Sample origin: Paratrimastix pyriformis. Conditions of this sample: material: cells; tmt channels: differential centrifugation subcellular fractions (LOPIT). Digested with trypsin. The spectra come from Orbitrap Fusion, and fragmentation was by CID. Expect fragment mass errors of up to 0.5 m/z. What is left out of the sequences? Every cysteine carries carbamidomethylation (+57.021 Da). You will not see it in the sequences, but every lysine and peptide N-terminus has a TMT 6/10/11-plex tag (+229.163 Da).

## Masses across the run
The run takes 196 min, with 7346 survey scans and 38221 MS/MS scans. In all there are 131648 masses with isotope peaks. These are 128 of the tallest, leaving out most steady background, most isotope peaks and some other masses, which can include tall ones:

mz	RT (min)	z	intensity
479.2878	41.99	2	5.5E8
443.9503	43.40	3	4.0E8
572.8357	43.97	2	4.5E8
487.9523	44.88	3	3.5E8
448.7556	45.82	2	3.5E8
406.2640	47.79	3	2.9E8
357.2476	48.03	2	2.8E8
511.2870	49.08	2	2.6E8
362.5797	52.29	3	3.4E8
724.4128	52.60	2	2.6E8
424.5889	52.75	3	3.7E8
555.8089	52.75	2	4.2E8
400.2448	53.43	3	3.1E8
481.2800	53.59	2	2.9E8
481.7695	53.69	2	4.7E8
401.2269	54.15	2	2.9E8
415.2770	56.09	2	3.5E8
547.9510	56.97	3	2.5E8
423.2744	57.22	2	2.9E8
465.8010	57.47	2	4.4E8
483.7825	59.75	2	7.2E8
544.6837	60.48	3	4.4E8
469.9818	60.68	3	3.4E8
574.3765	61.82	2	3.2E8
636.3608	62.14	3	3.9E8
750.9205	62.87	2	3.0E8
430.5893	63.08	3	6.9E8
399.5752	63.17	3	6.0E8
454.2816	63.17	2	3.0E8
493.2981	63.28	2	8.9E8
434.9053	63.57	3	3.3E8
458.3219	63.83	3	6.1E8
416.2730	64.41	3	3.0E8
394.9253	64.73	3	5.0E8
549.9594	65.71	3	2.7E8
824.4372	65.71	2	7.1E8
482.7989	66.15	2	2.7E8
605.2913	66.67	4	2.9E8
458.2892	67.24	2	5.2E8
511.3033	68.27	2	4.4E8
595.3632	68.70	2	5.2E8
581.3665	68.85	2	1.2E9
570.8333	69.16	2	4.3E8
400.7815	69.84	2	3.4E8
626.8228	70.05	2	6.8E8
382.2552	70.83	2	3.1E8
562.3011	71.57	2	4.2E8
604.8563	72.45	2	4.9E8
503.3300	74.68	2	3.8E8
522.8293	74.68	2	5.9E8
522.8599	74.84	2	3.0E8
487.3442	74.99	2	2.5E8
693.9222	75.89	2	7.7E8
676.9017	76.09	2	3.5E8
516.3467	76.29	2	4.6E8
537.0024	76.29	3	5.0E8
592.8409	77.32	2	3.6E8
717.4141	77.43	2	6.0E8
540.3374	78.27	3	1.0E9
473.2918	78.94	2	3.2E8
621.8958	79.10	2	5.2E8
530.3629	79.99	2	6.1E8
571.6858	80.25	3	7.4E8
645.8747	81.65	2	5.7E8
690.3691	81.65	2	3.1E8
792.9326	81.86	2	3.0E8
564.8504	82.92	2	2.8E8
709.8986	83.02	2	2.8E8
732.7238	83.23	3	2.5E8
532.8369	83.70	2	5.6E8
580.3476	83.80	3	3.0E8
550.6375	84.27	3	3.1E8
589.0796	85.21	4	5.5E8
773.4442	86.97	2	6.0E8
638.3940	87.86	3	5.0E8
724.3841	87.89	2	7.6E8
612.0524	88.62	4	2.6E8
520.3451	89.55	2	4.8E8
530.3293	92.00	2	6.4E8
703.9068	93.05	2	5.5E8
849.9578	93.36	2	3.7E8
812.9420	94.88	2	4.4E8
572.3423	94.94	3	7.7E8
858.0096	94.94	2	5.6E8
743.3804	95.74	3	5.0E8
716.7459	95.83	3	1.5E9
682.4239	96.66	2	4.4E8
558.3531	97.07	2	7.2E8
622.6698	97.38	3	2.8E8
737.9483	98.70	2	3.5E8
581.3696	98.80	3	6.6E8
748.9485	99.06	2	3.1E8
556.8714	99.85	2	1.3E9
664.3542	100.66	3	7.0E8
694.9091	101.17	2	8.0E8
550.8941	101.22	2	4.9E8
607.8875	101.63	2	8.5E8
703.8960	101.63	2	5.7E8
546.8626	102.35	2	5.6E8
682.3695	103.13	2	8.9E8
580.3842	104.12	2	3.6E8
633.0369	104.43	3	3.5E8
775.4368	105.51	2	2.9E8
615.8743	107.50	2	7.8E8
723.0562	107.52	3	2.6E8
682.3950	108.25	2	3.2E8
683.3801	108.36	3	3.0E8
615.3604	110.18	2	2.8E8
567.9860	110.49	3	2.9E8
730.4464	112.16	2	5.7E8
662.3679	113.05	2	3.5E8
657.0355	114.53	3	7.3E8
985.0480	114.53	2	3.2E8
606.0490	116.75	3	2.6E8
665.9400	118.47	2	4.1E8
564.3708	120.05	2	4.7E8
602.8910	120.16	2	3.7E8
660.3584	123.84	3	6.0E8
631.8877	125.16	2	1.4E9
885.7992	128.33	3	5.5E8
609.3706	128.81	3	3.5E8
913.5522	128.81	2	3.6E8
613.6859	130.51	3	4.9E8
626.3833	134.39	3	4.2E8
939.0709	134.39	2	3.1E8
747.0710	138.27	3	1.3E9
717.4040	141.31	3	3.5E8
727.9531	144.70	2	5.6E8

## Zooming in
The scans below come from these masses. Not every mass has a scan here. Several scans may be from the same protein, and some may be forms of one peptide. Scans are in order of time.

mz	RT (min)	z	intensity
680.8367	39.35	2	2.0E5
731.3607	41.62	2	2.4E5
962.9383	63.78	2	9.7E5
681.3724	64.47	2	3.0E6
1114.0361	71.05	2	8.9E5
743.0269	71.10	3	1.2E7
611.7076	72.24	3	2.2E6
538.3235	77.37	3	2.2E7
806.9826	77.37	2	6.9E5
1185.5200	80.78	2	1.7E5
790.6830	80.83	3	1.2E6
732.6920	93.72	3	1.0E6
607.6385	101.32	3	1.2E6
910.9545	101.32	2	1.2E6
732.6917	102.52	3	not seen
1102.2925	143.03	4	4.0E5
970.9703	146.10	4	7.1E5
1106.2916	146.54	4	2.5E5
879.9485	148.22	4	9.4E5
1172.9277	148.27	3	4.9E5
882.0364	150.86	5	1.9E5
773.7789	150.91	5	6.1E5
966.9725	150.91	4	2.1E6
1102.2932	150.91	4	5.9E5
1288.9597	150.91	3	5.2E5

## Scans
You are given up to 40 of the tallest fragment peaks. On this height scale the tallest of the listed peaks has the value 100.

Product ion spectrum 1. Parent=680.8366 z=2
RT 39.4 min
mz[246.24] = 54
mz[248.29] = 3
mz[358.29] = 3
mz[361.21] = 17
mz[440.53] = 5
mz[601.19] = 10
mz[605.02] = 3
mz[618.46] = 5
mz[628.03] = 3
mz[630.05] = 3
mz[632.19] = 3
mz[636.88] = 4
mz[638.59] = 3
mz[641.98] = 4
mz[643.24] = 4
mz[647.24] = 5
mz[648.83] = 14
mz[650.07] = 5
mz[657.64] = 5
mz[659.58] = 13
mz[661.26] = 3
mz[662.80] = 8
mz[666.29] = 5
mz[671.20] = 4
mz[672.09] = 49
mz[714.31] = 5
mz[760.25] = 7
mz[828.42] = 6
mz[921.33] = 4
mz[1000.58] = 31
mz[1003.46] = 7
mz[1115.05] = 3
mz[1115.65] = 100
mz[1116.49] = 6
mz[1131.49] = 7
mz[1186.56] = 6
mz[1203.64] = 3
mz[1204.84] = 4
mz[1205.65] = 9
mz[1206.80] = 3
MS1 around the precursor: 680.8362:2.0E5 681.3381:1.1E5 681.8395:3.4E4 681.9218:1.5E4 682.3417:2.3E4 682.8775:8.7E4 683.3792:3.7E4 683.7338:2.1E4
Identified fragments:
246.24 y2
361.21 y3
647.24 y6
760.25 y7
1003.46 y9
358.29 b1
601.19 b3
714.31 b4
828.42 b5
1000.58 b7
1115.65 b8
1186.56 b9
672.09 precursor-H2O^2
1116.49 b8 iso1
Suggested sequence: QNELNGDDAR
Estimated probability: 0.99
Competing matches: none in contention

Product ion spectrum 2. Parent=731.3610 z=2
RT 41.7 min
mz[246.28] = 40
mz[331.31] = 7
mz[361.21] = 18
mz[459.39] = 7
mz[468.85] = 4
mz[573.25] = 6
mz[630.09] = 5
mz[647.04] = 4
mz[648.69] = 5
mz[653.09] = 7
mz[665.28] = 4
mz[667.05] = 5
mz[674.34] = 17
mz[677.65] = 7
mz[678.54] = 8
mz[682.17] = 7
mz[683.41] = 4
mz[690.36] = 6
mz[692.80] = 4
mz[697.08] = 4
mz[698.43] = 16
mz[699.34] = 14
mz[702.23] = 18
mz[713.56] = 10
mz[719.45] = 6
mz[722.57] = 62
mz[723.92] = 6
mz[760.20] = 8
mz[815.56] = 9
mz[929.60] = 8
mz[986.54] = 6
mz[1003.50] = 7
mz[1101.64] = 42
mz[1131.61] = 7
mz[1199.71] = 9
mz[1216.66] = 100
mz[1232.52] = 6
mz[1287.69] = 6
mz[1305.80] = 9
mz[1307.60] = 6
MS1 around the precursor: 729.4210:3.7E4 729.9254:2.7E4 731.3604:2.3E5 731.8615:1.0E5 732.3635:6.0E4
Against scan 1, this peptide measures about 101.05 Da heavier. Shared peaks include that scan's y2, y3 and y9. Shifted by that mass: that scan's b1 to 459.39 (b2 here), b4 to 815.56 (b5 here), b5 to 929.60 (b6 here), b7 to 1101.64 (b8 here), b8 to 1216.66 (b9 here).
Identified fragments:
246.28 y2
361.21 y3
1003.50 y9
1131.61 y10
331.31 b1
459.39 b2
815.56 b5
929.60 b6
1101.64 b8
1216.66 b9
1287.69 b10
1199.71 b9-NH3
674.34 a4
722.57 precursor-H2O^2
Suggested sequence: TQNELNGDDAR
Estimated probability: 0.99
Competing matches: none in contention

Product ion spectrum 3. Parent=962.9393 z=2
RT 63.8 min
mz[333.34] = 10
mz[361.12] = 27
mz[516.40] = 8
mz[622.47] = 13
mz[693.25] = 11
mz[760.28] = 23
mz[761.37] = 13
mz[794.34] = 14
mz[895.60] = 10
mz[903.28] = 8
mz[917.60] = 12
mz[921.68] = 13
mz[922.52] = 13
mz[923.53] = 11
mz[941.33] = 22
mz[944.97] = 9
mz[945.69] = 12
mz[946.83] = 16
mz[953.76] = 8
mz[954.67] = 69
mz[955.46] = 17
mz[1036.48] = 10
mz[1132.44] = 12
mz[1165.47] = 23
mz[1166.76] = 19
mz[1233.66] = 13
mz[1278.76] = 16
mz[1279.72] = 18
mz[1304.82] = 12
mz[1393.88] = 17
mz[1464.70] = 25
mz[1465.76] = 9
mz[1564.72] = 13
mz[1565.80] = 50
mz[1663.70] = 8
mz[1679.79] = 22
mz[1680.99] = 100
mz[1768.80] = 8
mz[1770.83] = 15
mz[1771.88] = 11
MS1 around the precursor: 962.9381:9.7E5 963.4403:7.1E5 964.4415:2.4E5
Compared with scan 2, the neutral mass is about 463.16 Da heavier. Moved by the same mass: scan 2's b1 to 794.34 (b5 here), b2 to 922.52 (b6 here), b5 to 1278.76 (b9 here), b9 to 1679.79 (b13 here).
Identified fragments:
760.28 y7
622.47 b3
693.25 b4
794.34 b5
922.52 b6
1036.48 b7
1165.47 b8
1278.76 b9
1679.79 b13
516.40 y5-NH3
333.34 a1
361.12 y3 or b1
1564.72 y14 or b12
953.76 precursor-H2O^2
761.37 y7 iso1
Suggested sequence: MTCATQNELNGDDAR
Estimated probability: 0.99
Competing matches: none in contention

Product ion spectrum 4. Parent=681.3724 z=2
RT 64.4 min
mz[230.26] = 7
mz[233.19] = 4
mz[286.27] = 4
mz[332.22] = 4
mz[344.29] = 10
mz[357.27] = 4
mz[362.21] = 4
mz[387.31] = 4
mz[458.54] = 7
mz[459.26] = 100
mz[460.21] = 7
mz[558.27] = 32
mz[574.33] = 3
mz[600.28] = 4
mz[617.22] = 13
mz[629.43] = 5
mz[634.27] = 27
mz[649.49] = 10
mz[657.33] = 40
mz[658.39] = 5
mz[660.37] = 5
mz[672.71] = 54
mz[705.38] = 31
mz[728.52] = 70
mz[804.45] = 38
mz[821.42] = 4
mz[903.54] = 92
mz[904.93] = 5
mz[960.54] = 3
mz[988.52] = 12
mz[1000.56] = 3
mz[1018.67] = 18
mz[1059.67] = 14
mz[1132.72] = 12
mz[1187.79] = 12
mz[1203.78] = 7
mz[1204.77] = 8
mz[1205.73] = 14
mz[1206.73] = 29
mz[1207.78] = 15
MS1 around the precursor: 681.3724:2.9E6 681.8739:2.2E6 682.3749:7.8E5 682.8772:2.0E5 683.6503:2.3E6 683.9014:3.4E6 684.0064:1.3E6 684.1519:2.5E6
Identified fragments:
634.27 y5
705.38 y6
804.45 y7
903.54 y8
1018.67 y9
344.29 b1
459.26 b2
558.27 b3
657.33 b4
728.52 b5
988.52 b7
1059.67 b8
1187.79 b9
286.27 y2-NH3
357.27 y3-NH3
617.22 y5-NH3
1000.56 y9-H2O
629.43 a4
960.54 a7
672.71 precursor-H2O^2
460.21 b2 iso1
658.39 b4 iso1
Suggested sequence: NDVVAPYAQR
Estimated probability: 0.99
Competing matches: none in contention

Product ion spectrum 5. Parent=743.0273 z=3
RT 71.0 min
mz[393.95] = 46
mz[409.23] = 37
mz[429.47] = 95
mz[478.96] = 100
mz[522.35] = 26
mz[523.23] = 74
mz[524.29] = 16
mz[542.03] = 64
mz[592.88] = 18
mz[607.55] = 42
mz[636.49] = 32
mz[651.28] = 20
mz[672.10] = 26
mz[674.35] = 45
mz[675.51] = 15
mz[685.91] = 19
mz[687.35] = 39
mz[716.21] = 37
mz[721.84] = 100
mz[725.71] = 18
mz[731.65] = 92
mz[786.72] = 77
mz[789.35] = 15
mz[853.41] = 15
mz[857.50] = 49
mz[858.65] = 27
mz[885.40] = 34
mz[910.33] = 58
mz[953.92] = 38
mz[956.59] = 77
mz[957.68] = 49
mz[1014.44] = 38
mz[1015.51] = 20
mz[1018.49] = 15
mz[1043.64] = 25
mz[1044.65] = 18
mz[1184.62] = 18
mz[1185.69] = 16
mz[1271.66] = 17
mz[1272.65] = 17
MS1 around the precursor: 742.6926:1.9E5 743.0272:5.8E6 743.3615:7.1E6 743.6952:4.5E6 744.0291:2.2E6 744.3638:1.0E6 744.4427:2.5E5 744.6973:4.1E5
Identified fragments:
409.23 y3
523.23 y4
651.28 y5
885.40 y7
1014.44 y8
1184.62 y10
592.88 y10^2
1271.66 y11
636.49 y11^2
685.91 y12^2
687.35 b6
857.50 b8
956.59 b9
1043.64 b10
522.35 b10^2
607.55 b12^2
672.10 b13^2
789.35 b15^2
853.41 b16^2
910.33 b17^2
953.92 b18^2
542.03 b11-H2O^2
524.29 y4 iso1
858.65 b8 iso1
957.68 b9 iso1
1015.51 y8 iso1
1044.65 b10 iso1
1185.69 y10 iso1
Suggested sequence: ASNAGGVAVSGLEM[+15.9949]SQNSM[+15.9949]R
Estimated probability: 0.99
Competing matches: none in contention

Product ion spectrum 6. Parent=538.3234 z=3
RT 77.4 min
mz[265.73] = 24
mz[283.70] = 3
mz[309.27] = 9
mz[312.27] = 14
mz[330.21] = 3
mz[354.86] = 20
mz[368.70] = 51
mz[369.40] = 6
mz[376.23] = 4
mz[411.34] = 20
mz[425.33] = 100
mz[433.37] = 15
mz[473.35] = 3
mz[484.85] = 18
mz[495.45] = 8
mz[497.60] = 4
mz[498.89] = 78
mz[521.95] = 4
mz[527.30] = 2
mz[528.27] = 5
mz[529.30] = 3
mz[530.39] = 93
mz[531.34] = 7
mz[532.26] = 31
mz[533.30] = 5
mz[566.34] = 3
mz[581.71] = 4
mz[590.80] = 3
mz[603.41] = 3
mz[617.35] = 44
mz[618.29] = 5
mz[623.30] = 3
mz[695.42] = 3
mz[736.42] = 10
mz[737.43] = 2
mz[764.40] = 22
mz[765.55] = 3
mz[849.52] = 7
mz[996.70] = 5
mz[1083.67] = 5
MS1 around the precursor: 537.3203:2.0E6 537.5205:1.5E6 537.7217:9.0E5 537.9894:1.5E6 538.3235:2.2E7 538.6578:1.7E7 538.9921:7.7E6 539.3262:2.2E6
Identified fragments:
376.23 y1
433.37 y2
530.39 y3
265.73 y3^2
617.35 y4
309.27 y4^2
764.40 y5
495.45 b2
566.34 b3
283.70 b3^2
623.30 b4
312.27 b4^2
736.42 b5
368.70 b5^2
849.52 b6
425.33 b6^2
996.70 b7
498.89 b7^2
1083.67 b8
590.80 b9^2
330.21 a1
532.26 precursor-H2O^3
531.34 y3 iso1
618.29 y4 iso1
737.43 b5 iso1
765.55 y5 iso1
Suggested sequence: QHAGLLFSPGK
Estimated probability: 0.99
Competing matches: none in contention

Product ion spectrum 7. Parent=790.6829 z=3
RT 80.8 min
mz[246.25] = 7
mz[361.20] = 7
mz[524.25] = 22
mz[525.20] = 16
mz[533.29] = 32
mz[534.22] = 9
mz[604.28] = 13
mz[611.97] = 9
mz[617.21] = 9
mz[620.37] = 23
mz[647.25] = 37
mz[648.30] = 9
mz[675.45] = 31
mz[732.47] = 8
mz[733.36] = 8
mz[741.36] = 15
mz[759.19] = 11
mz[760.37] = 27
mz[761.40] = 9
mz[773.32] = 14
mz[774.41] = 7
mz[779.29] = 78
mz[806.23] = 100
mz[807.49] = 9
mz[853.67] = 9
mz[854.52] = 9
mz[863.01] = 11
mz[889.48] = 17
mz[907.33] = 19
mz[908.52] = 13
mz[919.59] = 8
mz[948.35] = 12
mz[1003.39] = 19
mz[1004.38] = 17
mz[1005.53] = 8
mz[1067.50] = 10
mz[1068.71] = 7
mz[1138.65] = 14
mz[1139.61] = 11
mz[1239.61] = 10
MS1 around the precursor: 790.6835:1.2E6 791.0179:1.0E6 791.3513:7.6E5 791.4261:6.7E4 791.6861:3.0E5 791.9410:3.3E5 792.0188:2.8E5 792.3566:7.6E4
Compared with scan 3, the neutral mass is about 445.16 Da heavier. The peaks in common include scan 3's y7. Moved by the same mass: scan 3's b3 to 1067.50 (b7 here), b4 to 1138.65 (b8 here), b5 to 1239.61 (b9 here).
Identified fragments:
246.25 y2
361.20 y3
533.29 y5
647.25 y6
760.37 y7
889.48 y8
1003.39 y9
617.21 y11^2
604.28 b3
675.45 b4
907.33 b6
1067.50 b7
1138.65 b8
1239.61 b9
620.37 b9^2
741.36 b11^2
919.59 b14^2
948.35 b15^2
853.67 b13-H2O^2
806.23 b12^2 or b5
534.22 y5 iso1
648.30 y6 iso1
761.40 y7 iso1
908.52 b6 iso1
1139.61 b8 iso1
Suggested sequence: CDVAMTCATQNELNGDDAR
Estimated probability: 0.99
Competing matches: none in contention

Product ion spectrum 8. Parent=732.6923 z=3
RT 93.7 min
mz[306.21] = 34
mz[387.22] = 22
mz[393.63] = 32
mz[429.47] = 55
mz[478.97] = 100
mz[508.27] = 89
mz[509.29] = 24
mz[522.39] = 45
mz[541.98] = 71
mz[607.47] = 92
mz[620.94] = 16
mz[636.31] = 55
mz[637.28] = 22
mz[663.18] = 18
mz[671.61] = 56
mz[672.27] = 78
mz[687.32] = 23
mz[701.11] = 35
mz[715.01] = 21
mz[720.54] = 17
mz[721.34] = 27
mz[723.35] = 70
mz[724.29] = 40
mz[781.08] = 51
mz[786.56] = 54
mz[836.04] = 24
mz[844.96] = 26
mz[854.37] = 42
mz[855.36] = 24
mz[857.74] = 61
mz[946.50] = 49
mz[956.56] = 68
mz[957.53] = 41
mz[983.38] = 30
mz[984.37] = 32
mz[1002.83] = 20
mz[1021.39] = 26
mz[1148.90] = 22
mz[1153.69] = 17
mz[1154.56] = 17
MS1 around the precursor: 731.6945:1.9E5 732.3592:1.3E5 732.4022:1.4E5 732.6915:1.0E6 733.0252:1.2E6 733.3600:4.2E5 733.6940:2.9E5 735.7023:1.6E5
Compared with scan 5, this peptide measures about 31.01 Da lighter. Recurring here: scan 5's b6, b9, b10^2, b12^2 and b13^2. Moved by the same mass, divided by the ion's charge: that scan's y7 to 854.37, y8 to 983.38, y11^2 to 620.94.
Identified fragments:
306.21 y2
508.27 y4
636.31 y5
723.35 y6
854.37 y7
983.38 y8
620.94 y11^2
687.32 b6
786.56 b7
956.56 b9
522.39 b10^2
607.47 b12^2
672.27 b13^2
781.08 b15^2
844.96 b16^2
541.98 b11-H2O^2
663.18 b13-H2O^2
836.04 b16-H2O^2
509.29 y4 iso1
637.28 y5 iso1
724.29 y6 iso1
855.36 y7 iso1
957.53 b9 iso1
Suggested sequence: ASNAGGVAVSGLEMSQN[+0.9840]SMR
Estimated probability: 0.75
Competing matches: ASNAGGVAVSGLEMSQ[+0.9840]NSMR (0.05)
These differ only in where the modification sits.

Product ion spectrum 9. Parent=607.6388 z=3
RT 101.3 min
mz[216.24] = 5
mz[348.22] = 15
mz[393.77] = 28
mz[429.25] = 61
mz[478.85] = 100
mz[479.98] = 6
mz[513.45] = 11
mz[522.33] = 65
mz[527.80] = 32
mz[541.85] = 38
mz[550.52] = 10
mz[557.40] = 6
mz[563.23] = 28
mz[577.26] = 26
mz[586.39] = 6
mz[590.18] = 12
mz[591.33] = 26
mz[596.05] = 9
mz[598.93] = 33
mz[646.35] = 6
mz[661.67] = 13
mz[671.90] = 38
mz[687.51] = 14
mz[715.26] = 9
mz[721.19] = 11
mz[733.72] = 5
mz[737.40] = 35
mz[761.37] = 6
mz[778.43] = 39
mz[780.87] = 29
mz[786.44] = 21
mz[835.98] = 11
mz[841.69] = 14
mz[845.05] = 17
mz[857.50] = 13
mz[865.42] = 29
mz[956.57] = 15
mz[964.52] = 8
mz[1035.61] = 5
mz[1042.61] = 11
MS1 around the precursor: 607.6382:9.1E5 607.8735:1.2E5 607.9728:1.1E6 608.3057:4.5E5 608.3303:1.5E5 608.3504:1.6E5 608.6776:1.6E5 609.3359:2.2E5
Compared with scan 5, the neutral mass is about 406.17 Da lighter. Shared peaks include scan 5's b6, b8, b9, b10^2 and b13^2. Shifted by that mass: that scan's y10 to 778.43 (y7 here), y11 to 865.42 (y8 here).
Identified fragments:
348.22 y3
778.43 y7
865.42 y8
964.52 y9
1035.61 y10
687.51 b6
786.44 b7
393.77 b7^2
857.50 b8
429.25 b8^2
956.57 b9
478.85 b9^2
522.33 b10^2
671.90 b13^2
737.40 b14^2
780.87 b15^2
845.05 b16^2
590.18 y5-H2O
591.33 y5-NH3
761.37 y7-NH3
513.45 b10-H2O^2
541.85 b11-H2O^2
835.98 b16-H2O^2
Suggested sequence: ASNAGGVAVSGLEMSQN
Estimated probability: 0.99
Competing matches: none in contention

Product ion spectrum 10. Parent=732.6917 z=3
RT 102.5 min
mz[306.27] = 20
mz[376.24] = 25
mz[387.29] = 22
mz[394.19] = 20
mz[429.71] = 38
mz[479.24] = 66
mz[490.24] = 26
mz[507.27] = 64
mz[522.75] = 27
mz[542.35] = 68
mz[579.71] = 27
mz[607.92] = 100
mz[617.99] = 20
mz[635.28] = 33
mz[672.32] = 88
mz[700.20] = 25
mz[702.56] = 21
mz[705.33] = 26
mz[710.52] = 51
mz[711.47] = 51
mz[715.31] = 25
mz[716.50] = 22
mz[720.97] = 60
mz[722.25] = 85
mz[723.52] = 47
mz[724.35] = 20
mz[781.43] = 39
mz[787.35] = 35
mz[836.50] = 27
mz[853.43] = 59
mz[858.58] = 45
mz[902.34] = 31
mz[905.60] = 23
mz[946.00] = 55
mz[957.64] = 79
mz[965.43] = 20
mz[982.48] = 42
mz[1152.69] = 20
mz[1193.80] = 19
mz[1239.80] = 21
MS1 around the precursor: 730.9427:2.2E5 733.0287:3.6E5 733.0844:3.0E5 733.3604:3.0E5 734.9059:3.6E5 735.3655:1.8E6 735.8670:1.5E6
Relative to scan 5, this peptide measures about 31.01 Da lighter. Shared peaks include scan 5's b10^2, b12^2 and b13^2.
Identified fragments:
306.27 y2
507.27 y4
635.28 y5
722.25 y6
853.43 y7
982.48 y8
1152.69 y10
1239.80 y11
787.35 b7
858.58 b8
957.64 b9
522.75 b10^2
607.92 b12^2
672.32 b13^2
781.43 b15^2
902.34 b17^2
946.00 b18^2
376.24 y3-NH3
490.24 y4-NH3
965.43 y8-NH3
542.35 b11-H2O^2
705.33 y13^2 or y6-NH3
836.50 b16-H2O^2 or y7-NH3
Suggested sequence: ASN[+0.9840]AGGVAVSGLEMSQNSMR
Estimated probability: 0.90
Competing matches: none in contention

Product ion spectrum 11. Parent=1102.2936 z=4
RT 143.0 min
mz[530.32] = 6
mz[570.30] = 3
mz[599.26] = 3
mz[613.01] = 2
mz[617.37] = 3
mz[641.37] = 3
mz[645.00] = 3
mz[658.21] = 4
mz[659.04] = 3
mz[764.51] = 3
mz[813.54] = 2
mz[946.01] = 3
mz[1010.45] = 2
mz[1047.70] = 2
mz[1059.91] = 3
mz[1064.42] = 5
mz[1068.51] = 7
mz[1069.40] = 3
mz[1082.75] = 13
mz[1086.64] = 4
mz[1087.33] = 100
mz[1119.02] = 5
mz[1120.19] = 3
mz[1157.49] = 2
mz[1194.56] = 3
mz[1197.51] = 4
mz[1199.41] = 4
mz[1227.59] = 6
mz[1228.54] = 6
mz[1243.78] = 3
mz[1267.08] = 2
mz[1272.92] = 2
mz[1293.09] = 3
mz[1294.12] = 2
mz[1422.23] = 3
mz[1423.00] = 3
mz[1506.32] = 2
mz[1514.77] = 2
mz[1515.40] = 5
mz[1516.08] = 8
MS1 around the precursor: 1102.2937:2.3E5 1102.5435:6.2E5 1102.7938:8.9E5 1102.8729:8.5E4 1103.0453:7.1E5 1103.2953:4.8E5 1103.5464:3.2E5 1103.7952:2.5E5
Relative to scan 6, the neutral mass is about 2793.20 Da heavier. The peaks in common include scan 6's y3, y4 and y5.
Identified fragments:
530.32 y3
617.37 y4
764.51 y5
1047.70 y8
1514.77 y27^2
570.30 b3
641.37 b4
599.26 y4-H2O
Suggested sequence: QLVANGCM[+15.9949]CVGEGSNMGCTPEAIEVLQHAGLLFSPGK
Estimated probability: 0.60
Competing matches: QLVANGCMCVGEGSNM[+15.9949]GCTPEAIEVLQHAGLLFSPGK (0.25)
These differ only in where the modification sits.

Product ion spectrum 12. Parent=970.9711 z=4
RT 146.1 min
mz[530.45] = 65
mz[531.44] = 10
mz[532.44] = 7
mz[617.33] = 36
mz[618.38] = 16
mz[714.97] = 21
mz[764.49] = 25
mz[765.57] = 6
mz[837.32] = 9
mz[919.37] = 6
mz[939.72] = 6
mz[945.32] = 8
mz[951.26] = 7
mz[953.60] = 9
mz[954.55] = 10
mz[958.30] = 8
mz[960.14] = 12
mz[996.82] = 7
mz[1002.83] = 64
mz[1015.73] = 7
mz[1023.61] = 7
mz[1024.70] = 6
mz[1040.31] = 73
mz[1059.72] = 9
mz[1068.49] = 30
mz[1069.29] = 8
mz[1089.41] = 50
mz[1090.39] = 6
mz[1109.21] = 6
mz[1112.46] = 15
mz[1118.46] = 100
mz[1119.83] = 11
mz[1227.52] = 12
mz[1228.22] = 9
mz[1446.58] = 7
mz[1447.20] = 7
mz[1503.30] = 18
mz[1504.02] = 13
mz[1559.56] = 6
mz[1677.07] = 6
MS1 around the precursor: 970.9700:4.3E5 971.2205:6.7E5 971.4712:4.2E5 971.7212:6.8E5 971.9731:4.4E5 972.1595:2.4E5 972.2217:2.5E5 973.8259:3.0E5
Compared with scan 6, the neutral mass is about 2267.91 Da heavier. The peaks in common include scan 6's y3, y4 and y5. Shifted by that mass, divided by the ion's charge: scan 6's b4^2 to 1446.58 (b25^2 here), b6^2 to 1559.56 (b27^2 here).
Identified fragments:
530.45 y3
617.33 y4
764.49 y5
919.37 y15^2
1068.49 y18^2
1227.52 y21^2
953.60 y25^3
996.82 y26^3
1015.73 y27^3
837.32 b5
1023.61 b7
714.97 b11^2
1446.58 b25^2
1559.56 b27^2
1118.46 y9 or y19^2
531.44 y3 iso1
618.38 y4 iso1
765.57 y5 iso1
Suggested sequence: GCMCVGEGSNM[+15.9949]GCTPEAIEVLQHAGLLFSPGK
Estimated probability: 0.75
Competing matches: GCM[+15.9949]CVGEGSNMGCTPEAIEVLQHAGLLFSPGK (0.15)
These differ only in where the modification sits.

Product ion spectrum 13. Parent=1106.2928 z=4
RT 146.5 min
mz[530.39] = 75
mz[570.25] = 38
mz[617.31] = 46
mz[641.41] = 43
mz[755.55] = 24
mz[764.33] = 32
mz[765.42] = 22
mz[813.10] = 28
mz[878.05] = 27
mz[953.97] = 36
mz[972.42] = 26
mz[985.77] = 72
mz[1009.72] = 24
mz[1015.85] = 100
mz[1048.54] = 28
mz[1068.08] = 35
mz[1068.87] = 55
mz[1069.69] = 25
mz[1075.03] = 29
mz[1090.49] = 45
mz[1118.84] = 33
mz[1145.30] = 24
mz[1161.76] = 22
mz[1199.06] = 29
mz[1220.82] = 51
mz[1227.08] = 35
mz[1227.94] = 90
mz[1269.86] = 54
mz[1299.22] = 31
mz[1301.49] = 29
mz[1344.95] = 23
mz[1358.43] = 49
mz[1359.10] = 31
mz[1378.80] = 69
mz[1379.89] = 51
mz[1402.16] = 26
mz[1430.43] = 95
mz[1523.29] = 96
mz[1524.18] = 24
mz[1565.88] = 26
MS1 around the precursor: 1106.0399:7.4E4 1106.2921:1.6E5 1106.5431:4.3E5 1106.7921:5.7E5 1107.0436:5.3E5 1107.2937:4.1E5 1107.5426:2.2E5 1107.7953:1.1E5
Compared with scan 6, this peptide measures about 2809.19 Da heavier. Shared peaks include that scan's y3, y4 and y5.
Identified fragments:
530.39 y3
617.31 y4
764.33 y5
1068.08 y18^2
1199.06 y20^2
1227.08 y21^2
1015.85 y27^3
1048.54 y28^3
570.25 b3
641.41 b4
755.55 b5
972.42 b7
1378.80 b10
1009.72 y27-H2O^3
1118.84 y19^2 or y9
1379.89 b10 iso1
Suggested sequence: QLVANGCM[+15.9949]CVGEGSNM[+15.9949]GCTPEAIEVLQHAGLLFSPGK
Estimated probability: 0.90
Competing matches: none in contention

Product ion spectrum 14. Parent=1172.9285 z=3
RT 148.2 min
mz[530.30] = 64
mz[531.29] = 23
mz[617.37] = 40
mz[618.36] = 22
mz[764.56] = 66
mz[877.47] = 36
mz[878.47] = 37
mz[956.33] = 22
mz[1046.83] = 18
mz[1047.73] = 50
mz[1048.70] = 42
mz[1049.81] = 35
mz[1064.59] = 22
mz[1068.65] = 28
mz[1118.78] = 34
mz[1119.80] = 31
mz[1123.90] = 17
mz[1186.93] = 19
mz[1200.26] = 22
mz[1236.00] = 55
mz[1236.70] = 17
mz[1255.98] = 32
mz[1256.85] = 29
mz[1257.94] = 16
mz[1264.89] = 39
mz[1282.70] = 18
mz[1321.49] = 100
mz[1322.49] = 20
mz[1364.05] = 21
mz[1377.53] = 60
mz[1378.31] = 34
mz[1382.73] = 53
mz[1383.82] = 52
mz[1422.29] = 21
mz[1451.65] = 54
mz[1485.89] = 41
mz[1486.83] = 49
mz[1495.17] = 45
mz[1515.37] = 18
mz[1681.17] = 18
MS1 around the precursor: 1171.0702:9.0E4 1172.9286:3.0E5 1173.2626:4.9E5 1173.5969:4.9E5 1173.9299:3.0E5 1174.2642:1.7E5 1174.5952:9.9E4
Against scan 6, the neutral mass is about 1903.82 Da heavier. Recurring here: scan 6's y3, y4 and y5. Shifted by that mass, divided by the ion's charge: that scan's b3^2 to 1236.00 (b21^2 here), b6^2 to 1377.53 (b24^2 here).
Identified fragments:
530.30 y3
617.37 y4
764.56 y5
877.47 y6
1047.73 y8
1118.78 y9
1255.98 y10
1064.59 b8
1382.73 b11
1200.26 b20^2
1236.00 b21^2
1377.53 b24^2
531.29 y3 iso1
1048.70 y8 iso1
1119.80 y9 iso1
1256.85 y10 iso1
Suggested sequence: CVGEGSNMGCTPEAIEVLQHAGLLFSPGK
Estimated probability: 0.90
Competing matches: none in contention

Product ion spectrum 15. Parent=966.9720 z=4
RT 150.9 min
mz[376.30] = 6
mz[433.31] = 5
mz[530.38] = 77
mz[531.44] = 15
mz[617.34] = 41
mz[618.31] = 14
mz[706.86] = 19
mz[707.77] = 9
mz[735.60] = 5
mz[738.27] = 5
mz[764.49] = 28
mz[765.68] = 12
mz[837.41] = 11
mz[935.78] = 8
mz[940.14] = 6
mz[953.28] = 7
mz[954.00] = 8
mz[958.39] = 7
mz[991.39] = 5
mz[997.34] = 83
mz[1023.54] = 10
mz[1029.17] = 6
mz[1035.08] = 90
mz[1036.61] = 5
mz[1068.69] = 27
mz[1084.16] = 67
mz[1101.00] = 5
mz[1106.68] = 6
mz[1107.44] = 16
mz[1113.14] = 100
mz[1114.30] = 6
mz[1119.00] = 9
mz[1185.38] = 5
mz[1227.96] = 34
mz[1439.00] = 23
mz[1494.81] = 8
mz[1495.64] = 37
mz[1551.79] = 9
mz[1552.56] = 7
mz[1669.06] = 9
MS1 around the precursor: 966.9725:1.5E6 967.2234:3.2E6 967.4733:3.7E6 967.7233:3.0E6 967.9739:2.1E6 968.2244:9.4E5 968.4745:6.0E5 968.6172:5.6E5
Against scan 14, this peptide measures about 348.10 Da heavier. Recurring here: that scan's y3, y4 and y5.
Identified fragments:
376.30 y1
433.31 y2
530.38 y3
617.34 y4
764.49 y5
1119.00 y19^2
991.39 y26^3
738.27 b4
837.41 b5
1023.54 b7
1185.38 b20^2
1494.81 b26^2
531.44 y3 iso1
618.31 y4 iso1
765.68 y5 iso1
Suggested sequence: GCMCVGEGSNMGCTPEAIEVLQHAGLLFSPGK
Estimated probability: 0.90
Competing matches: none in contention

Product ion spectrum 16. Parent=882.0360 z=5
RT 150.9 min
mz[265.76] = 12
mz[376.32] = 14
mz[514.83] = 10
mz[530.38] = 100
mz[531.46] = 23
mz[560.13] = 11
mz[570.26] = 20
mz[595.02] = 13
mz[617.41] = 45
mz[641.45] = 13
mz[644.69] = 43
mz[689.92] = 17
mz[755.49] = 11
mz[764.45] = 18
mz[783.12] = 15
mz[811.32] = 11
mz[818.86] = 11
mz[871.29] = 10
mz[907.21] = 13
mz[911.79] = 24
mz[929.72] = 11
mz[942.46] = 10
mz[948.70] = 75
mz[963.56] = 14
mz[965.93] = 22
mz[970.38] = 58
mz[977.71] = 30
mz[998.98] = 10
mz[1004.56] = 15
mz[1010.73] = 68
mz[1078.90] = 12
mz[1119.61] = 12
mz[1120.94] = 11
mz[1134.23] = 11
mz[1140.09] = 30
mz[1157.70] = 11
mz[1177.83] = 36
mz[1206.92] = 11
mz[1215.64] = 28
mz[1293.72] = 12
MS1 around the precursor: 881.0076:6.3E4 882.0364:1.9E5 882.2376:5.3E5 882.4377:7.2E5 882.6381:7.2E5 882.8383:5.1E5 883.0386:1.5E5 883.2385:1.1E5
Compared with scan 13, this peptide measures about 16.00 Da lighter. The peaks in common include that scan's b3, b4, b5, y3, y4 and y5.
Identified fragments:
376.32 y1
530.38 y3
265.76 y3^2
617.41 y4
764.45 y5
818.86 y21^3
570.26 b3
641.45 b4
755.49 b5
1119.61 b8
689.92 b10^2
783.12 b12^2
531.46 y3 iso1
Suggested sequence: QLVANGCM[+15.9949]CVGEGSNMGCTPEAIEVLQHAGLLFSPGK
Estimated probability: 0.85
Competing matches: none in contention

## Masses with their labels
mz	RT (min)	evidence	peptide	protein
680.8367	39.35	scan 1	QNELNGDDAR	Glutamate dehydrogenase (A0ABQ8UHX7)
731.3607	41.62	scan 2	TQNELNGDDAR	Glutamate dehydrogenase (A0ABQ8UHX7)
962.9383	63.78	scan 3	MTCATQNELNGDDAR	Glutamate dehydrogenase (A0ABQ8UHX7)
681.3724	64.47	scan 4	NDVVAPYAQR	Glutamate dehydrogenase (A0ABQ8UHX7)
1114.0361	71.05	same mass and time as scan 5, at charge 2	ASNAGGVAVSGLEM[+15.9949]SQNSM[+15.9949]R	Glutamate dehydrogenase (A0ABQ8UHX7)
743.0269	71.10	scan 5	ASNAGGVAVSGLEM[+15.9949]SQNSM[+15.9949]R	Glutamate dehydrogenase (A0ABQ8UHX7)
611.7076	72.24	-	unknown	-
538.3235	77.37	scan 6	QHAGLLFSPGK	Glutamate dehydrogenase (A0ABQ8UHX7)
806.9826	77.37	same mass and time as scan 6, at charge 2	QHAGLLFSPGK	Glutamate dehydrogenase (A0ABQ8UHX7)
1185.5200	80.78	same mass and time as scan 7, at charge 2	CDVAMTCATQNELNGDDAR	Glutamate dehydrogenase (A0ABQ8UHX7)
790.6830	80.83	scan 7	CDVAMTCATQNELNGDDAR	Glutamate dehydrogenase (A0ABQ8UHX7)
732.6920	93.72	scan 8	ASNAGGVAVSGLEMSQN[+0.9840]SMR (uncertain)	Glutamate dehydrogenase (A0ABQ8UHX7), if the peptide is right
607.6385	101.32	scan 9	ASNAGGVAVSGLEMSQN	Glutamate dehydrogenase (A0ABQ8UHX7)
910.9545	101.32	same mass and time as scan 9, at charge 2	ASNAGGVAVSGLEMSQN	Glutamate dehydrogenase (A0ABQ8UHX7)
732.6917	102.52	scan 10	ASN[+0.9840]AGGVAVSGLEMSQNSMR	Glutamate dehydrogenase (A0ABQ8UHX7)
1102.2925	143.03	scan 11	QLVANGCM[+15.9949]CVGEGSNMGCTPEAIEVLQHAGLLFSPGK (site uncertain)	Glutamate dehydrogenase (A0ABQ8UHX7)
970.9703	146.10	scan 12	GCMCVGEGSNM[+15.9949]GCTPEAIEVLQHAGLLFSPGK (site uncertain)	Glutamate dehydrogenase (A0ABQ8UHX7)
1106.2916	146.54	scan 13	QLVANGCM[+15.9949]CVGEGSNM[+15.9949]GCTPEAIEVLQHAGLLFSPGK	Glutamate dehydrogenase (A0ABQ8UHX7)
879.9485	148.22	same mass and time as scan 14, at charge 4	CVGEGSNMGCTPEAIEVLQHAGLLFSPGK	Glutamate dehydrogenase (A0ABQ8UHX7)
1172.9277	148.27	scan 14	CVGEGSNMGCTPEAIEVLQHAGLLFSPGK	Glutamate dehydrogenase (A0ABQ8UHX7)
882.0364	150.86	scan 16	QLVANGCM[+15.9949]CVGEGSNMGCTPEAIEVLQHAGLLFSPGK	Glutamate dehydrogenase (A0ABQ8UHX7)
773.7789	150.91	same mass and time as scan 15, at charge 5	GCMCVGEGSNMGCTPEAIEVLQHAGLLFSPGK	Glutamate dehydrogenase (A0ABQ8UHX7)
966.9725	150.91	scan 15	GCMCVGEGSNMGCTPEAIEVLQHAGLLFSPGK	Glutamate dehydrogenase (A0ABQ8UHX7)
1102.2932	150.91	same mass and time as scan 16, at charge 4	QLVANGCM[+15.9949]CVGEGSNMGCTPEAIEVLQHAGLLFSPGK	Glutamate dehydrogenase (A0ABQ8UHX7)
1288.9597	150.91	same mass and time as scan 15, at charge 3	GCMCVGEGSNMGCTPEAIEVLQHAGLLFSPGK	Glutamate dehydrogenase (A0ABQ8UHX7)

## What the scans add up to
- Scans 1, 2, 3, 4, 5, 6, 7, 9, 10, 11, 12, 13, 14, 15 and 16: 11 peptides of Glutamate dehydrogenase (PAPYR_6291, A0ABQ8UHX7). These scans cover residues 288-297 and 314-389 of its 447 residues. Scan 8 may belong here too.